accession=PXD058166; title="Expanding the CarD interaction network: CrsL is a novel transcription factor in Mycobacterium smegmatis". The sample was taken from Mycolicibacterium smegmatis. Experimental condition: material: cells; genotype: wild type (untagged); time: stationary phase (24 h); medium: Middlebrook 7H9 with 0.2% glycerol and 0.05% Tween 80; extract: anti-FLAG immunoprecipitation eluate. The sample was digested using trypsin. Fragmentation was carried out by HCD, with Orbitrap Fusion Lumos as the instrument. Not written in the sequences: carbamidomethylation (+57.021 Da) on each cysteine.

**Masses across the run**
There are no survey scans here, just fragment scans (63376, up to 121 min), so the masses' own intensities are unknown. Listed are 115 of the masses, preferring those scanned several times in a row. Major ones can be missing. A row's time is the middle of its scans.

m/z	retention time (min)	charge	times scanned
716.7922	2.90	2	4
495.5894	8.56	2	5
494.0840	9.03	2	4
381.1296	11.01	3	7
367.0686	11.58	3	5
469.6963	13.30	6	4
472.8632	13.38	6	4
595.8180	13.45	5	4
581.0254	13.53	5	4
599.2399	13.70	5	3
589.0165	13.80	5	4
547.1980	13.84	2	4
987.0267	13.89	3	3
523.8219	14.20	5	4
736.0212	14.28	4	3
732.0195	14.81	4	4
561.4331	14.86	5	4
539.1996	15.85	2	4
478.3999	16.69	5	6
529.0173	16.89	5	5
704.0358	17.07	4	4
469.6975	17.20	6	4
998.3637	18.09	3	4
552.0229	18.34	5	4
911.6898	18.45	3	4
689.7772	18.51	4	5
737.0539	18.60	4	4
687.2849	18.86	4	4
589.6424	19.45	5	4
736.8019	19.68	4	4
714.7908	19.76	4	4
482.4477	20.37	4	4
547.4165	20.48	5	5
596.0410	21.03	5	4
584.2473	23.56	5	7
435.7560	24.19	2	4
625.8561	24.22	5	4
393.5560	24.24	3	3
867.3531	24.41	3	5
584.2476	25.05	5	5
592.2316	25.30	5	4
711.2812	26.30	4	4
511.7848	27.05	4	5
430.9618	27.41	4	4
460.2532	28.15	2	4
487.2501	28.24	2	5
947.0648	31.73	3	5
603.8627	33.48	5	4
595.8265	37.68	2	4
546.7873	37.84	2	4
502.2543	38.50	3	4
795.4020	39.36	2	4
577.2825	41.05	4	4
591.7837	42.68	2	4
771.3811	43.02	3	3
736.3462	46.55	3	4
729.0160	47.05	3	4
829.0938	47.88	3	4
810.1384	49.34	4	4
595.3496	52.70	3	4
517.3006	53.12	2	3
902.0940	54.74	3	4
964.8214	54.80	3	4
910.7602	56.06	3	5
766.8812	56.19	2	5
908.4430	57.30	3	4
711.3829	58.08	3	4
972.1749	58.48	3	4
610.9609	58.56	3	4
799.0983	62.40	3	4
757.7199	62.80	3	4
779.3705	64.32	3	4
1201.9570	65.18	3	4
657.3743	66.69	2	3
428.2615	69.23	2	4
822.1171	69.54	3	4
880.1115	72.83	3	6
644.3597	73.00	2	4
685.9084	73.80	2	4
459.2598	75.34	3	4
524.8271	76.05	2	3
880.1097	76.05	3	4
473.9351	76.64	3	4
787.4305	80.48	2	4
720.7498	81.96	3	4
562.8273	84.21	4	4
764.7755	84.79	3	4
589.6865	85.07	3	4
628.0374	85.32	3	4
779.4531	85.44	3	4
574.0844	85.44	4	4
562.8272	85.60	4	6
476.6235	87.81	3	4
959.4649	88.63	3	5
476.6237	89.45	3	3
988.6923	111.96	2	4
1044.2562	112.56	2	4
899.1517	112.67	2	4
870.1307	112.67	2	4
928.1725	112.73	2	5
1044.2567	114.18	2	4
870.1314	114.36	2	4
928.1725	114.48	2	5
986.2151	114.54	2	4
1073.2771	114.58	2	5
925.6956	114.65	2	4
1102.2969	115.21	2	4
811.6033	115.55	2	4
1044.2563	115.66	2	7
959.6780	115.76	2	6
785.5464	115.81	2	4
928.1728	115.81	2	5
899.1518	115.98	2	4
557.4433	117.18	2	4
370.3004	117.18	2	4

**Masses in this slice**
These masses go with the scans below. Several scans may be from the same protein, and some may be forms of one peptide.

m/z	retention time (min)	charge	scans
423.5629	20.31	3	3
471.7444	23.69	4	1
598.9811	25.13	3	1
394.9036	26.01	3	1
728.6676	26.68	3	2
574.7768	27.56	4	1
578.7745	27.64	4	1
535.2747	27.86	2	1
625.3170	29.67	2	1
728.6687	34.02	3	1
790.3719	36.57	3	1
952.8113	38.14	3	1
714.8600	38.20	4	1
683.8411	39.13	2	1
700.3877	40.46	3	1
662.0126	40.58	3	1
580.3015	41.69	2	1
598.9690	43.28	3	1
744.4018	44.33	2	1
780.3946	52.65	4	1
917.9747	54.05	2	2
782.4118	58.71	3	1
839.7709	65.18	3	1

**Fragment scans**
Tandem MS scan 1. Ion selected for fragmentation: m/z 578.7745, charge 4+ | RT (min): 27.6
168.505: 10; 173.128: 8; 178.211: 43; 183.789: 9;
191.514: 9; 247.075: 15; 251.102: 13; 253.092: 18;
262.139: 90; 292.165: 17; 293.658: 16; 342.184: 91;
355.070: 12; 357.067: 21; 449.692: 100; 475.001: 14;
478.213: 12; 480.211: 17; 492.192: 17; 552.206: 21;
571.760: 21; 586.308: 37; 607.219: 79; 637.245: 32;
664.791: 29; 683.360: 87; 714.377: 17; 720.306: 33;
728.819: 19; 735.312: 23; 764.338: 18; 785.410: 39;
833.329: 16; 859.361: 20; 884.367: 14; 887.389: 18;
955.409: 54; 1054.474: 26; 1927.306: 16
Proposed peptide: KSAEQVAAAQADYEKEM(+15.99)AEAR
Confidence: 90%
Protein: ATP synthase subunit b (atpF, A0R204)
Fragment ions: y(9)^2 at 571.760, y(11)^2 at 664.791, y(12)^2 at 728.819, y(13)^2 at 764.338, b(7) at 714.377, b(8) at 785.410, y(12)-NH3^2 at 720.306
Probable second peptide in the scan: ATGHITDSGDVPPWQR, charge 3, m/z 579.62; its peaks: y(4) at 586.308, y(5) at 683.360, b(10) at 955.409, b(11) at 1054.474

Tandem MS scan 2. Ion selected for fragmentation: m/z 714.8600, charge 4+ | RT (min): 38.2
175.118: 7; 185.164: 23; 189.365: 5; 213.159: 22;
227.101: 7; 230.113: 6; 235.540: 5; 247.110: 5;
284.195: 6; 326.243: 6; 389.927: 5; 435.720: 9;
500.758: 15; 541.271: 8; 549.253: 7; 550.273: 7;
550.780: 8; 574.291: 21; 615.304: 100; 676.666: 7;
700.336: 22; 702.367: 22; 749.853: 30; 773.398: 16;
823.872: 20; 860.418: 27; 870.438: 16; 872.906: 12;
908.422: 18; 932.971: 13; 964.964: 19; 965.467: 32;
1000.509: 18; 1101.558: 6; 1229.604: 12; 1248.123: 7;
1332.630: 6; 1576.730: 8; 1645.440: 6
Proposed peptide: RAQASGEVAQTLTQADQQLSAQGDQVR
Confidence: 90%
Protein: ATP synthase subunit b (atpF, A0R204)
Fragment ions: y(1) at 175.118, y(5) at 574.291, y(7) at 773.398, y(8) at 860.418, y(10) at 1101.558, y(11) at 1229.604, y(11)^2 at 615.304, b(7) at 700.336, b(9) at 870.438, b(9)^2 at 435.720, b(11)^2 at 550.273, b(11)-H2O^2 at 541.271, b(26)-H2O^2 at 1332.630, internal-QT at 230.113

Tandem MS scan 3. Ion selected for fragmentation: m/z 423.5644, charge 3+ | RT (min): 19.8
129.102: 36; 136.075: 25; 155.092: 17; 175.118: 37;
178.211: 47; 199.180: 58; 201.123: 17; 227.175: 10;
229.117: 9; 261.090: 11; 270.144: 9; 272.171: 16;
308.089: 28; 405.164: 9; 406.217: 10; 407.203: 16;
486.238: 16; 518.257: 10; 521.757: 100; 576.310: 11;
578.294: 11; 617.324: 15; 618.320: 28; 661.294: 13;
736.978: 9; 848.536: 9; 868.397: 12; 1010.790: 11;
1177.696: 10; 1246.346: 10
Proposed peptide: LIAGPRPEMER
Confidence: 95%
Protein: Lipoprotein LpqB (lpqB, A0QTK4)
Fragment ions: y(1) at 175.118, y(5) at 661.294, y(8)^2 at 486.238, y(9)^2 at 521.757, y(10)^2 at 578.294, b(2) at 227.175, a(2) at 199.180

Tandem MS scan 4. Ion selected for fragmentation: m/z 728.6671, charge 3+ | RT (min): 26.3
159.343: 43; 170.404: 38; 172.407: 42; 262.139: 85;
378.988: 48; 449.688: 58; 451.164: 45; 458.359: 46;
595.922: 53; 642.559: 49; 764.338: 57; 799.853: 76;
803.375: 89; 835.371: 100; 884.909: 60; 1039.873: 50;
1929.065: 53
Proposed peptide: SAEQVAAAQADYEKEM(+15.99)AEAR
Confidence: 60%
Could also be: another sequence or form - 40%
Protein: ATP synthase subunit b (atpF, A0R204), if the peptide is right
Fragment ions: y(13)^2 at 764.338, y(14)^2 at 799.853, y(15)^2 at 835.371, y(16)^2 at 884.909, y(15)-CH4SO^2 at 803.375

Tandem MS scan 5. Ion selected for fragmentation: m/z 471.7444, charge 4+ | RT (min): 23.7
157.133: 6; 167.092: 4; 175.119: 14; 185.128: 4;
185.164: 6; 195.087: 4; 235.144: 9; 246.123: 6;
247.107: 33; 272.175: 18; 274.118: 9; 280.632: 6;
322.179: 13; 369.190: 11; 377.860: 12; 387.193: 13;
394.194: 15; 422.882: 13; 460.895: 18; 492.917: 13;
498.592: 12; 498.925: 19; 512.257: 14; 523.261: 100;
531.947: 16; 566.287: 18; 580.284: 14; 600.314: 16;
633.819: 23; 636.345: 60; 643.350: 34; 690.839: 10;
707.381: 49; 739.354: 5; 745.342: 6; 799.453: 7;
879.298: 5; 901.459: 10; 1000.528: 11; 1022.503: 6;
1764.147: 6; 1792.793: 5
Proposed peptide: QYVINHEVGHAIGYQR
Confidence: 99%
Protein: Peptidase metallopeptidase domain-containing protein (MSMEG_1936, A0QTR4)
Fragment ions: y(1) at 175.119, y(4) at 523.261, y(5) at 636.345, y(6) at 707.381, y(8) at 901.459, y(9) at 1000.528, y(11)^2 at 633.819, y(11)^3 at 422.882, y(12)^2 at 690.839, y(12)^3 at 460.895, y(13)^3 at 498.592, b(2)-H2O at 274.118, b(5)-H2O at 600.314, b(6)-H2O^2 at 369.190, b(9)-H2O at 1022.503, b(10)-H2O^2 at 580.284, internal-AI-CO at 157.133, internal-GH-CO at 167.092, internal-AI at 185.128, internal-GH at 195.087, y(13)^3 M+1 at 498.925

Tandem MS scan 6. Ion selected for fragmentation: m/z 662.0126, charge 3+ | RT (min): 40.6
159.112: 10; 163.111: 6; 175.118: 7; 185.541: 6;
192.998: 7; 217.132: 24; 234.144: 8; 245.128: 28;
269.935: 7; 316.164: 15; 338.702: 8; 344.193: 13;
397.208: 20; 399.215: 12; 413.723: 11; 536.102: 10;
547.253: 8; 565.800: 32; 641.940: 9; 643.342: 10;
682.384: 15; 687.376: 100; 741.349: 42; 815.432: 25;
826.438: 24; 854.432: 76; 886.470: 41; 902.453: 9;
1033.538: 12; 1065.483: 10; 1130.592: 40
Proposed peptide: GDSREPVIPFAQPNSLTR
Confidence: 90%
Protein: Iron-sulfur cluster carrier protein (MSMEG_5068, A0R2D0)
Fragment ions: y(1) at 175.118, y(6) at 687.376, y(6)^2 at 344.193, y(7) at 815.432, y(8) at 886.470, y(9) at 1033.538, y(10) at 1130.592, y(10)^2 at 565.800, b(7) at 741.349, b(8) at 854.432, y(7)-H2O^2 at 399.215, a(8) at 826.438, internal-PF-CO at 217.132, internal-PF at 245.128, internal-PFA at 316.164

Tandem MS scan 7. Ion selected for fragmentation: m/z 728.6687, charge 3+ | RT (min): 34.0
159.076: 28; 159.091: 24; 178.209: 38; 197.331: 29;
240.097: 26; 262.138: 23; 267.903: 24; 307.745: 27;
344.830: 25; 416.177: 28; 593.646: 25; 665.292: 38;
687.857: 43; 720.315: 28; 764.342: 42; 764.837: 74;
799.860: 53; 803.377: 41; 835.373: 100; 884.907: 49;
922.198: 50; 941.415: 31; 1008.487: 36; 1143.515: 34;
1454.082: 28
Proposed peptide: SAEQVAAAQADYEKEM(+15.99)AEAR
Confidence: 90%
Protein: ATP synthase subunit b (atpF, A0R204)
Fragment ions: y(13)^2 at 764.342, y(14)^2 at 799.860, y(15)^2 at 835.373, y(16)^2 at 884.907, b(2) at 159.076, b(4) at 416.177, y(12)-NH3^2 at 720.315, y(15)-CH4SO^2 at 803.377, y(13)^2 M+1 at 764.837

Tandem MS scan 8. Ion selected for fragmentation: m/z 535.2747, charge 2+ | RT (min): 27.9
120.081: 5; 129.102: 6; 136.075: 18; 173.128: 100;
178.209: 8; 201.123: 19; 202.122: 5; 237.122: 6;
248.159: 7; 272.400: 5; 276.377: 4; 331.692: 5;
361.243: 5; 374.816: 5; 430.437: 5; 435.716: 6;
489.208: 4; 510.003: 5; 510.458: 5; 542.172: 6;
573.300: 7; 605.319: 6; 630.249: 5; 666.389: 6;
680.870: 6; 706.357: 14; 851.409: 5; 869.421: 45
Proposed peptide: SIYTEDLTK
Confidence: 99%
Protein: ABC transporter ATP-binding protein (MSMEG_3056, A0QWT4)
Fragment ions: y(2) at 248.159, y(3) at 361.243, y(5) at 605.319, y(6) at 706.357, y(7) at 869.421, b(2) at 201.123, y(1)-H2O at 129.102, y(7)-H2O at 851.409, a(2) at 173.128, imm(Y) at 136.075

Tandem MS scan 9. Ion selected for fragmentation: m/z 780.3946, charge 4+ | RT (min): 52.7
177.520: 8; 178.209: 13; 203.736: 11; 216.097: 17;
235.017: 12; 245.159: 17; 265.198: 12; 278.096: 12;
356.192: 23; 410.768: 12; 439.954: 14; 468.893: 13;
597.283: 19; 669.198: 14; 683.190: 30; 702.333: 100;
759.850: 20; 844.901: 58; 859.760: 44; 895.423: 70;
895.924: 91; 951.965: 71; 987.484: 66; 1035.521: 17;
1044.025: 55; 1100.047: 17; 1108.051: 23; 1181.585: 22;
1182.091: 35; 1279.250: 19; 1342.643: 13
Proposed peptide: LGGQSVSQFQLALTGIDHSAADRAEEYVR
Confidence: 90%
Protein: ABC transporter ATP-binding protein (MSMEG_3056, A0QWT4)
Fragment ions: y(12)^2 at 702.333, y(13)^2 at 759.850, y(15)^2 at 844.901, y(16)^2 at 895.423, y(16)^3 at 597.283, y(17)^2 at 951.965, y(18)^2 at 987.484, y(19)^2 at 1044.025, y(20)^2 at 1108.051, y(21)^2 at 1181.585, y(23)^3 at 859.760, b(4) at 356.192, y(19)-NH3^2 at 1035.521, internal-QS at 216.097, y(16)^2 M+1 at 895.924, y(21)^2 M+1 at 1182.091

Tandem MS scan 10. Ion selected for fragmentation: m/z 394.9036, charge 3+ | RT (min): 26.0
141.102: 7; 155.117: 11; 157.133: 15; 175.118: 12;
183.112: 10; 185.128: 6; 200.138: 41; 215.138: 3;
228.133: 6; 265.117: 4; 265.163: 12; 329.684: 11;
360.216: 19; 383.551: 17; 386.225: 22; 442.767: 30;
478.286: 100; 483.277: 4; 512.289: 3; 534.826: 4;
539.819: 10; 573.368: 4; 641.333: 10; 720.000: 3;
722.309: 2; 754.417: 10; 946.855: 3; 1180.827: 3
Proposed peptide: NIALLERPTR
Confidence: 99%
Protein: ABC transporter ATP-binding protein (MSMEG_3056, A0QWT4)
Fragment ions: y(1) at 175.118, y(4)^2 at 265.163, y(5)^2 at 329.684, y(6)^2 at 386.225, y(7)^2 at 442.767, y(8)^2 at 478.286, y(9)^2 at 534.826, b(2) at 228.133, y(4)-NH3 at 512.289, y(5)-NH3 at 641.333, y(6)-NH3 at 754.417, a(2) at 200.138, internal-IA-CO at 157.133, internal-IA at 185.128

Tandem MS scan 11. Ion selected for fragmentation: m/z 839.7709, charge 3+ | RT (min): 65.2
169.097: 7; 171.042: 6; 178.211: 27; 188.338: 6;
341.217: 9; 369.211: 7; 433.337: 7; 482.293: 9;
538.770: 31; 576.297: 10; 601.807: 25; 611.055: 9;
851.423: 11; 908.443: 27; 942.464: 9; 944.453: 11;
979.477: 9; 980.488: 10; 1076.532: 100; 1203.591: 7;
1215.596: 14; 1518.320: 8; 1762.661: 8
Proposed peptide: GLTQFDANLPTGILPAGGAFTEAGAK
Confidence: 60%
Could also be: another sequence or form - 40%
Protein: Peptidase metallopeptidase domain-containing protein (MSMEG_1936, A0QTR4), if the peptide is right
Fragment ions: y(6) at 576.297, y(9) at 851.423, y(10) at 908.443, y(11) at 979.477, y(12) at 1076.532, y(12)^2 at 538.770, b(12) at 1215.596, b(9)-H2O at 942.464, internal-PA at 169.097, internal-LPTG at 369.211, internal-PTGIL at 482.293, y(11) M+1 at 980.488

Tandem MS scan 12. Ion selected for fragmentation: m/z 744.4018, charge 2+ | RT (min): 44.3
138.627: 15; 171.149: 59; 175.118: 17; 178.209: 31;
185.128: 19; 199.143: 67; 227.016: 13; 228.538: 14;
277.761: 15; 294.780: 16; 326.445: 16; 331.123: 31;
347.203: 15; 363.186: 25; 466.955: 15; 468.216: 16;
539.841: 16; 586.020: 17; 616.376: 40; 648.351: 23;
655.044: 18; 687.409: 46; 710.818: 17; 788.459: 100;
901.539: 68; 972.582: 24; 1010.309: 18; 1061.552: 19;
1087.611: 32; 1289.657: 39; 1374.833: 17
Proposed peptide: VVLDGQDLTALSEK
Confidence: 90%
Protein: ABC transporter ATP-binding protein (MSMEG_3056, A0QWT4)
Fragment ions: y(3) at 363.186, y(6) at 648.351, y(10) at 1061.552, y(12) at 1289.657, b(2) at 199.143, a(2) at 171.149

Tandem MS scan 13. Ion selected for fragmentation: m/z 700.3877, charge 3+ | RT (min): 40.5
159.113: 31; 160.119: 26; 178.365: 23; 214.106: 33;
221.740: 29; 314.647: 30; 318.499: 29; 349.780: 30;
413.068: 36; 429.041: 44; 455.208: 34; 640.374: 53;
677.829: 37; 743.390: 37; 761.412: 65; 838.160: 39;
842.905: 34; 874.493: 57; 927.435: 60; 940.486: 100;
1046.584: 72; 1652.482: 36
Proposed peptide: GRVVLDGQDLTALSEKELR
Confidence: 90%
Protein: ABC transporter ATP-binding protein (MSMEG_3056, A0QWT4)
Fragment ions: y(6) at 761.412, y(7) at 874.493, y(9) at 1046.584, b(6) at 640.374, b(9) at 940.486

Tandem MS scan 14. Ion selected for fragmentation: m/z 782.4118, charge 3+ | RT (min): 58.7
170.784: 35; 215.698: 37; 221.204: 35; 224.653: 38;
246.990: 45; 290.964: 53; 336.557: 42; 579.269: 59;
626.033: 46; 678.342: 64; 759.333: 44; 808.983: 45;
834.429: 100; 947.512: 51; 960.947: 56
Proposed peptide: ALEGVSISVDQGEILGVVGSSGSGK
Confidence: 60%
Could also be: another sequence or form - 40%
Protein: ABC transporter ATP-binding protein (MSMEG_3056, A0QWT4), if the peptide is right
Fragment ions: y(7) at 579.269, y(8) at 678.342, y(10) at 834.429, y(11) at 947.512

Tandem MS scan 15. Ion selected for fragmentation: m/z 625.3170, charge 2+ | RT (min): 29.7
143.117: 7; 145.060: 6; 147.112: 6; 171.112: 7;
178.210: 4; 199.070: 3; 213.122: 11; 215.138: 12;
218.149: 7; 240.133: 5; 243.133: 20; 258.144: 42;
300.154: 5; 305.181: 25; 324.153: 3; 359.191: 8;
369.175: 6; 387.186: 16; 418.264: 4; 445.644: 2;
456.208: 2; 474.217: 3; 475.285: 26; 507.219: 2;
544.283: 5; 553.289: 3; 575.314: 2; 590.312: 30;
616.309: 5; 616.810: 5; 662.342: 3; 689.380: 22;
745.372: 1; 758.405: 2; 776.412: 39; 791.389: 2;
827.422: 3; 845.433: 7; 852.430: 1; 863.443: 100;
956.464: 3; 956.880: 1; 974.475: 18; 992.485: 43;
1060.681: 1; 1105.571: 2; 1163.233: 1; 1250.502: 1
Proposed peptide: SGLESSVDGLSAK
Confidence: 99%
Protein: ATP synthase subunit b (atpF, A0R204)
Fragment ions: y(1) at 147.112, y(2) at 218.149, y(3) at 305.181, y(4) at 418.264, y(5) at 475.285, y(6) at 590.312, y(7) at 689.380, y(8) at 776.412, y(9) at 863.443, y(10) at 992.485, y(11) at 1105.571, y(11)^2 at 553.289, b(2) at 145.060, b(3) at 258.144, b(4) at 387.186, b(5) at 474.217, y(8)-H2O at 758.405, y(9)-H2O at 845.433, y(10)-H2O at 974.475, y(11)-H2O^2 at 544.283, b(3)-H2O at 240.133, b(4)-H2O at 369.175, b(5)-H2O at 456.208, a(4) at 359.191, prec-H2O^2 at 616.309, internal-GL-CO at 143.117, internal-GL at 171.112, internal-LE-CO at 215.138, internal-LE at 243.133, internal-GLE at 300.154, prec-H2O^2 M+1 at 616.810

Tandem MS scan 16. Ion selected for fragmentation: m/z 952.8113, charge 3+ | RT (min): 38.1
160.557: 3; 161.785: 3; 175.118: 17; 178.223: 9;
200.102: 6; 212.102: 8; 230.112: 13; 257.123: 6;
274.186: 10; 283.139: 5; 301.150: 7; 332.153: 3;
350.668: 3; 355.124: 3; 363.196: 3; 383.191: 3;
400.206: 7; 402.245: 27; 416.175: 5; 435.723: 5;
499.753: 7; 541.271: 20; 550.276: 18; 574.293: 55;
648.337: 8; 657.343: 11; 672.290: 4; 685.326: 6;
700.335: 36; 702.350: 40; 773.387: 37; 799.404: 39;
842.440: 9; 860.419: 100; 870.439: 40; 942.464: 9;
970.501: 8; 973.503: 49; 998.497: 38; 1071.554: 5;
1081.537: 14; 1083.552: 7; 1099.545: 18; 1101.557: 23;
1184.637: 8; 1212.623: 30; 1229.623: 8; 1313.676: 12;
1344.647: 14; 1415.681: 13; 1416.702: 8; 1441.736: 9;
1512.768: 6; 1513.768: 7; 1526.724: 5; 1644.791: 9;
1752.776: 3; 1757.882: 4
Same neutral mass as scan 2, in a different charge state and at about the same time. Recurring here: that scan's b(9)^2, b(11)^2, y(1), y(5), y(7), y(8), y(10) and y(11).
Proposed peptide: RAQASGEVAQTLTQADQQLSAQGDQVR
Confidence: 99%
Protein: ATP synthase subunit b (atpF, A0R204)
Fragment ions: y(1) at 175.118, y(2) at 274.186, y(3) at 402.245, y(5) at 574.293, y(6) at 702.350, y(7) at 773.387, y(8) at 860.419, y(9) at 973.503, y(10) at 1101.557, y(11) at 1229.623, y(12) at 1344.647, y(13) at 1415.681, y(15) at 1644.791, y(16) at 1757.882, b(7) at 700.335, b(7)^2 at 350.668, b(8) at 799.404, b(8)^2 at 400.206, b(9) at 870.439, b(9)^2 at 435.723, b(10) at 998.497, b(10)^2 at 499.753, b(11) at 1099.545, b(11)^2 at 550.276, b(12) at 1212.623, b(13) at 1313.676, b(13)^2 at 657.343, b(14) at 1441.736, b(15) at 1512.768, b(18)^2 at 942.464, y(6)-NH3 at 685.326, y(10)-H2O at 1083.552, y(14)-NH3 at 1526.724, b(11)-H2O at 1081.537, b(11)-H2O^2 at 541.271, b(13)-H2O^2 at 648.337, a(9) at 842.440, a(10) at 970.501, a(11) at 1071.554, a(12) at 1184.637, internal-AQ at 200.102, internal-QT-H2O at 212.102, internal-QT at 230.112, internal-QQ at 257.123, internal-AQT-H2O at 283.139, internal-AQT at 301.150, internal-TQAD at 416.175, b(15) M+1 at 1513.768

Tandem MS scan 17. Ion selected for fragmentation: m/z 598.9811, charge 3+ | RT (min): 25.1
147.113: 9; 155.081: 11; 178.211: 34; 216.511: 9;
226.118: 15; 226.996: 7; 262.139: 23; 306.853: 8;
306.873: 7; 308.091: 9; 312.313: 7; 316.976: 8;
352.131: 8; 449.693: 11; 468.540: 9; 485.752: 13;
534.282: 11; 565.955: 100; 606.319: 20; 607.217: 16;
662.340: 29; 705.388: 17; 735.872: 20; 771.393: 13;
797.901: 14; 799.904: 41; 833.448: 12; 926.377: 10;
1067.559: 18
Proposed peptide: VPGAFGQAPHQVSASVSR
Confidence: 99%
Protein: Lipoprotein LpqB (lpqB, A0QTK4)
Fragment ions: y(6) at 606.319, y(7) at 705.388, y(8) at 833.448, y(9)^2 at 485.752, y(10) at 1067.559, y(10)^2 at 534.282, y(13)^2 at 662.340, y(14)^2 at 735.872, y(15)^2 at 771.393, y(16)^2 at 799.904, y(17)^3 at 565.955, internal-PGA at 226.118

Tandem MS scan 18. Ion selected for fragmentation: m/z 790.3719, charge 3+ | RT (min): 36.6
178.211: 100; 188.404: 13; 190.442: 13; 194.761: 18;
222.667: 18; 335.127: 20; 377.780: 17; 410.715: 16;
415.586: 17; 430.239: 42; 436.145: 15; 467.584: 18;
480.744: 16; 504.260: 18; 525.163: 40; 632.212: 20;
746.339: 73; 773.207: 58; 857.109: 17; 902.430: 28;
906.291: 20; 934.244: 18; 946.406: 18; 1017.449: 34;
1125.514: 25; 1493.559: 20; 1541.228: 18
Proposed peptide: TDPEHPVSYVNLDGVNSDAPSR
Confidence: 60%
Could also be: another sequence or form - 40%
Protein: Lipoprotein LpqB (lpqB, A0QTK4), if the peptide is right
Fragment ions: y(4) at 430.239, y(7) at 746.339, y(9) at 902.430, y(10) at 1017.449, b(10) at 1125.514

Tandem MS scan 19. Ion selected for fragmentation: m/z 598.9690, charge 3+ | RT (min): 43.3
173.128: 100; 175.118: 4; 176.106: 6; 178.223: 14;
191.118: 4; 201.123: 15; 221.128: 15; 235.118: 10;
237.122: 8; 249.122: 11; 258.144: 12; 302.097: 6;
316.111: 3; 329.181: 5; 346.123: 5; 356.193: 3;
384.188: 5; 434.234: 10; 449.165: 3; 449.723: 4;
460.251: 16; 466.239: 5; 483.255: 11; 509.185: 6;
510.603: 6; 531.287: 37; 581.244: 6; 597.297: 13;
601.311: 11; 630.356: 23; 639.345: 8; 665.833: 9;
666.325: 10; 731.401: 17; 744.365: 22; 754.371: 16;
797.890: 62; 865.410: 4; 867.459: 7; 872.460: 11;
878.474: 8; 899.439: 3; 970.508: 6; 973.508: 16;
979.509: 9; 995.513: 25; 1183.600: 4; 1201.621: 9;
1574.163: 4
Proposed peptide: SIYTEDLTKFYGTTR
Confidence: 99%
Protein: ABC transporter ATP-binding protein (MSMEG_3056, A0QWT4)
Fragment ions: y(1) at 175.118, y(4) at 434.234, y(5) at 597.297, y(6) at 744.365, y(7) at 872.460, y(8) at 973.508, y(10) at 1201.621, y(10)^2 at 601.311, y(11)^2 at 665.833, y(13)^2 at 797.890, b(2) at 201.123, y(10)-H2O at 1183.600, a(2) at 173.128, internal-TED at 346.123, internal-YTED at 509.185
Probable second peptide in the scan: SLGALDSLTYR, charge 2, m/z 598.32; its peaks: b(3) at 258.144, b(4) at 329.181, y(5) at 639.345, y(6) at 754.371, y(7) at 867.459, y(9) at 995.513

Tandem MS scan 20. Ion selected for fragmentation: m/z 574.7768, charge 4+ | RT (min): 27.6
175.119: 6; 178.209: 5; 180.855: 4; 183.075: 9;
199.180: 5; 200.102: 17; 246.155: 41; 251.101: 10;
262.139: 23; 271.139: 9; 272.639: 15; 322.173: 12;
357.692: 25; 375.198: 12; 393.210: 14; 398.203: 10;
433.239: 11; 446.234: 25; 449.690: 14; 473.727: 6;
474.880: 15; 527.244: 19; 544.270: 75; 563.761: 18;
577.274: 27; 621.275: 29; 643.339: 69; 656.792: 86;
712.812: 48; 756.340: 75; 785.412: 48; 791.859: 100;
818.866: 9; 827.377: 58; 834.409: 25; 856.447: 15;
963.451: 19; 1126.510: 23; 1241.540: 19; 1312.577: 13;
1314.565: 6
Relative to scan 1, the neutral mass is about 15.99 Da lighter. Shared peaks include scan 1's b(8). Shifted by that mass, divided by the ion's charge: that scan's y(9)^2 to 563.761, y(11)^2 to 656.792, y(13)^2 to 756.340.
Proposed peptide: KSAEQVAAAQADYEKEMAEAR
Confidence: 99%
Protein: ATP synthase subunit b (atpF, A0R204)
Fragment ions: y(1) at 175.119, y(2) at 246.155, y(3) at 375.198, y(4) at 446.234, y(5) at 577.274, y(7) at 834.409, y(8) at 963.451, y(9) at 1126.510, y(9)^2 at 563.761, y(10) at 1241.540, y(10)^2 at 621.275, y(11) at 1312.577, y(11)^2 at 656.792, y(13)^2 at 756.340, y(14)^2 at 791.859, y(15)^2 at 827.377, b(5) at 544.270, b(5)^2 at 272.639, b(6) at 643.339, b(6)^2 at 322.173, b(7)^2 at 357.692, b(8) at 785.412, b(8)^2 at 393.210, b(9) at 856.447, y(15)-NH3^2 at 818.866, b(4)-H2O at 398.203, b(5)-NH3 at 527.244, internal-AQ at 200.102, internal-AAQ at 271.139

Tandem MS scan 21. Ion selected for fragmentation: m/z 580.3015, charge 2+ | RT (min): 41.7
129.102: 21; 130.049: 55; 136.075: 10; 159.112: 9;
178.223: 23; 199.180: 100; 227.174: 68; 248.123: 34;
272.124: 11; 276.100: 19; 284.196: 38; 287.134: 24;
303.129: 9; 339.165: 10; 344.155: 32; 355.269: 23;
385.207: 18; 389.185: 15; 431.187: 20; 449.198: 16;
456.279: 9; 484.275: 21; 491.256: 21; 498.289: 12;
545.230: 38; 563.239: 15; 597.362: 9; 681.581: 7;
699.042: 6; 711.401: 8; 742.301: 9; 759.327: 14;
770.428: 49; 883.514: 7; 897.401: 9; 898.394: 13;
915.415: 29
Proposed peptide: ILGVDVNSGGTQ
Confidence: 99%
Protein: ATP synthase subunit b (atpF, A0R204)
Fragment ions: y(2) at 248.123, y(5) at 449.198, y(6) at 563.239, b(2) at 227.174, b(3) at 284.196, b(5) at 498.289, b(6) at 597.362, b(7) at 711.401, y(1)-NH3 at 130.049, y(3)-H2O at 287.134, y(4)-H2O at 344.155, y(5)-H2O at 431.187, y(6)-H2O at 545.230, y(8)-H2O at 759.327, y(10)-H2O at 915.415, a(2) at 199.180, internal-GVD at 272.124, internal-SGGT at 303.129, internal-LGVD at 385.207

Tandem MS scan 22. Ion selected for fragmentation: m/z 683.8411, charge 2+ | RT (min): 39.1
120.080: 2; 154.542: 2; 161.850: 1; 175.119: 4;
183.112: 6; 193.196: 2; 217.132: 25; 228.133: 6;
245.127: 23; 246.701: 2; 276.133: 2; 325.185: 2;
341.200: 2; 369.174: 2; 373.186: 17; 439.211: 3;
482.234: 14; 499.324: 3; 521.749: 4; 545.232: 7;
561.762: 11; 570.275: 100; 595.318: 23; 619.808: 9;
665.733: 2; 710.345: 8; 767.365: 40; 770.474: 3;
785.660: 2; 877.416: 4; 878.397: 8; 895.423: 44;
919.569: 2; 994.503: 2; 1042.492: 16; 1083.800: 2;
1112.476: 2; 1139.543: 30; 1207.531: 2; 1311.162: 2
Proposed peptide: GAVPFQGDIGSYR
Confidence: 99%
Protein: Peptidase metallopeptidase domain-containing protein (MSMEG_1936, A0QTR4)
Fragment ions: y(1) at 175.119, y(4) at 482.234, y(5) at 595.318, y(6) at 710.345, y(7) at 767.365, y(8) at 895.423, y(9) at 1042.492, y(9)^2 at 521.749, y(10) at 1139.543, y(10)^2 at 570.275, y(11)^2 at 619.808, b(3) at 228.133, b(4) at 325.185, y(8)-H2O at 877.416, y(8)-NH3 at 878.397, y(8)-H2O^2 at 439.211, y(10)-NH3^2 at 561.762, internal-PF-CO at 217.132, internal-PF at 245.127, internal-FQ at 276.133, internal-PFQ at 373.186, internal-PFQGD at 545.232, imm(F) at 120.080

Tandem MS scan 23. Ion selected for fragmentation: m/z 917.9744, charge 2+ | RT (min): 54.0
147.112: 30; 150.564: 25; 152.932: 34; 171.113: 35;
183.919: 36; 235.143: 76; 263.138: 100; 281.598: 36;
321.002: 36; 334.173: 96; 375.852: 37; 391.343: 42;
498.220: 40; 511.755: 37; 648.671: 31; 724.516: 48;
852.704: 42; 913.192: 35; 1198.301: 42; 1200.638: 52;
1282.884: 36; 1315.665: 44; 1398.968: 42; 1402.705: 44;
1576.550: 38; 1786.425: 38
Proposed peptide: YVAVSDPDQLATELVSK
Confidence: 90%
Protein: Lipoprotein LpqB (lpqB, A0QTK4)
Fragment ions: y(1) at 147.112, y(11) at 1200.638, y(12) at 1315.665, y(13) at 1402.705, b(2) at 263.138, b(3) at 334.173, a(2) at 235.143

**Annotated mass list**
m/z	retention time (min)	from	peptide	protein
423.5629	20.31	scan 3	LIAGPRPEMER	lpqB
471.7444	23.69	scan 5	QYVINHEVGHAIGYQR	Peptidase metallopeptidase domain-containing protein (A0QTR4)
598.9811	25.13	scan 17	VPGAFGQAPHQVSASVSR	lpqB
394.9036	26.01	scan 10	NIALLERPTR	ABC transporter ATP-binding protein (A0QWT4)
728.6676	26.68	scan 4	SAEQVAAAQADYEKEM(+15.99)AEAR (uncertain)	atpF, if the peptide is right
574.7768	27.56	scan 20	KSAEQVAAAQADYEKEMAEAR	atpF
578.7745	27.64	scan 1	KSAEQVAAAQADYEKEM(+15.99)AEAR	atpF
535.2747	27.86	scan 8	SIYTEDLTK	ABC transporter ATP-binding protein (A0QWT4)
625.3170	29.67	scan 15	SGLESSVDGLSAK	atpF
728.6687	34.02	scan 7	SAEQVAAAQADYEKEM(+15.99)AEAR	atpF
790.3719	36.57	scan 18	TDPEHPVSYVNLDGVNSDAPSR (uncertain)	lpqB, if the peptide is right
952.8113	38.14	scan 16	RAQASGEVAQTLTQADQQLSAQGDQVR	atpF
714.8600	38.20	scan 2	RAQASGEVAQTLTQADQQLSAQGDQVR	atpF
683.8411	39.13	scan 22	GAVPFQGDIGSYR	Peptidase metallopeptidase domain-containing protein (A0QTR4)
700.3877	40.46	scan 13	GRVVLDGQDLTALSEKELR	ABC transporter ATP-binding protein (A0QWT4)
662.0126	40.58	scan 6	GDSREPVIPFAQPNSLTR	Iron-sulfur cluster carrier protein (A0R2D0)
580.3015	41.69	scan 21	ILGVDVNSGGTQ	atpF
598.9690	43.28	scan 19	SIYTEDLTKFYGTTR	ABC transporter ATP-binding protein (A0QWT4)
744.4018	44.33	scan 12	VVLDGQDLTALSEK	ABC transporter ATP-binding protein (A0QWT4)
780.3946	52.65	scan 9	LGGQSVSQFQLALTGIDHSAADRAEEYVR	ABC transporter ATP-binding protein (A0QWT4)
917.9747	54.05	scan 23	YVAVSDPDQLATELVSK	lpqB
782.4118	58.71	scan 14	ALEGVSISVDQGEILGVVGSSGSGK (uncertain)	ABC transporter ATP-binding protein (A0QWT4), if the peptide is right
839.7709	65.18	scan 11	GLTQFDANLPTGILPAGGAFTEAGAK (uncertain)	Peptidase metallopeptidase domain-containing protein (A0QTR4), if the peptide is right

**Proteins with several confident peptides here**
- Scans 1, 2, 7, 15, 16, 20 and 21: 5 peptides of ATP synthase subunit b (atpF, A0R204). These scans cover residues 73-93, 115-154 and 159-170 of its 170 residues. Scan 4 may belong here too.
- Scans 3, 17 and 23: 3 peptides of Lipoprotein LpqB (lpqB, A0QTK4). These scans cover residues 188-215 and 339-356 of its 585 residues. Scan 18 may belong here too.
- Scans 5 and 22: 2 peptides of Peptidase metallopeptidase domain-containing protein (MSMEG_1936, A0QTR4). These scans cover residues 265-293 of its 344 residues. Scan 11 may belong here too.
- Scans 8, 9, 10, 12, 13 and 19: 6 peptides of ABC transporter ATP-binding protein (MSMEG_3056, A0QWT4). These scans cover residues 3-17, 48-76 and 285-313 of its 331 residues. Scan 14 may belong here too.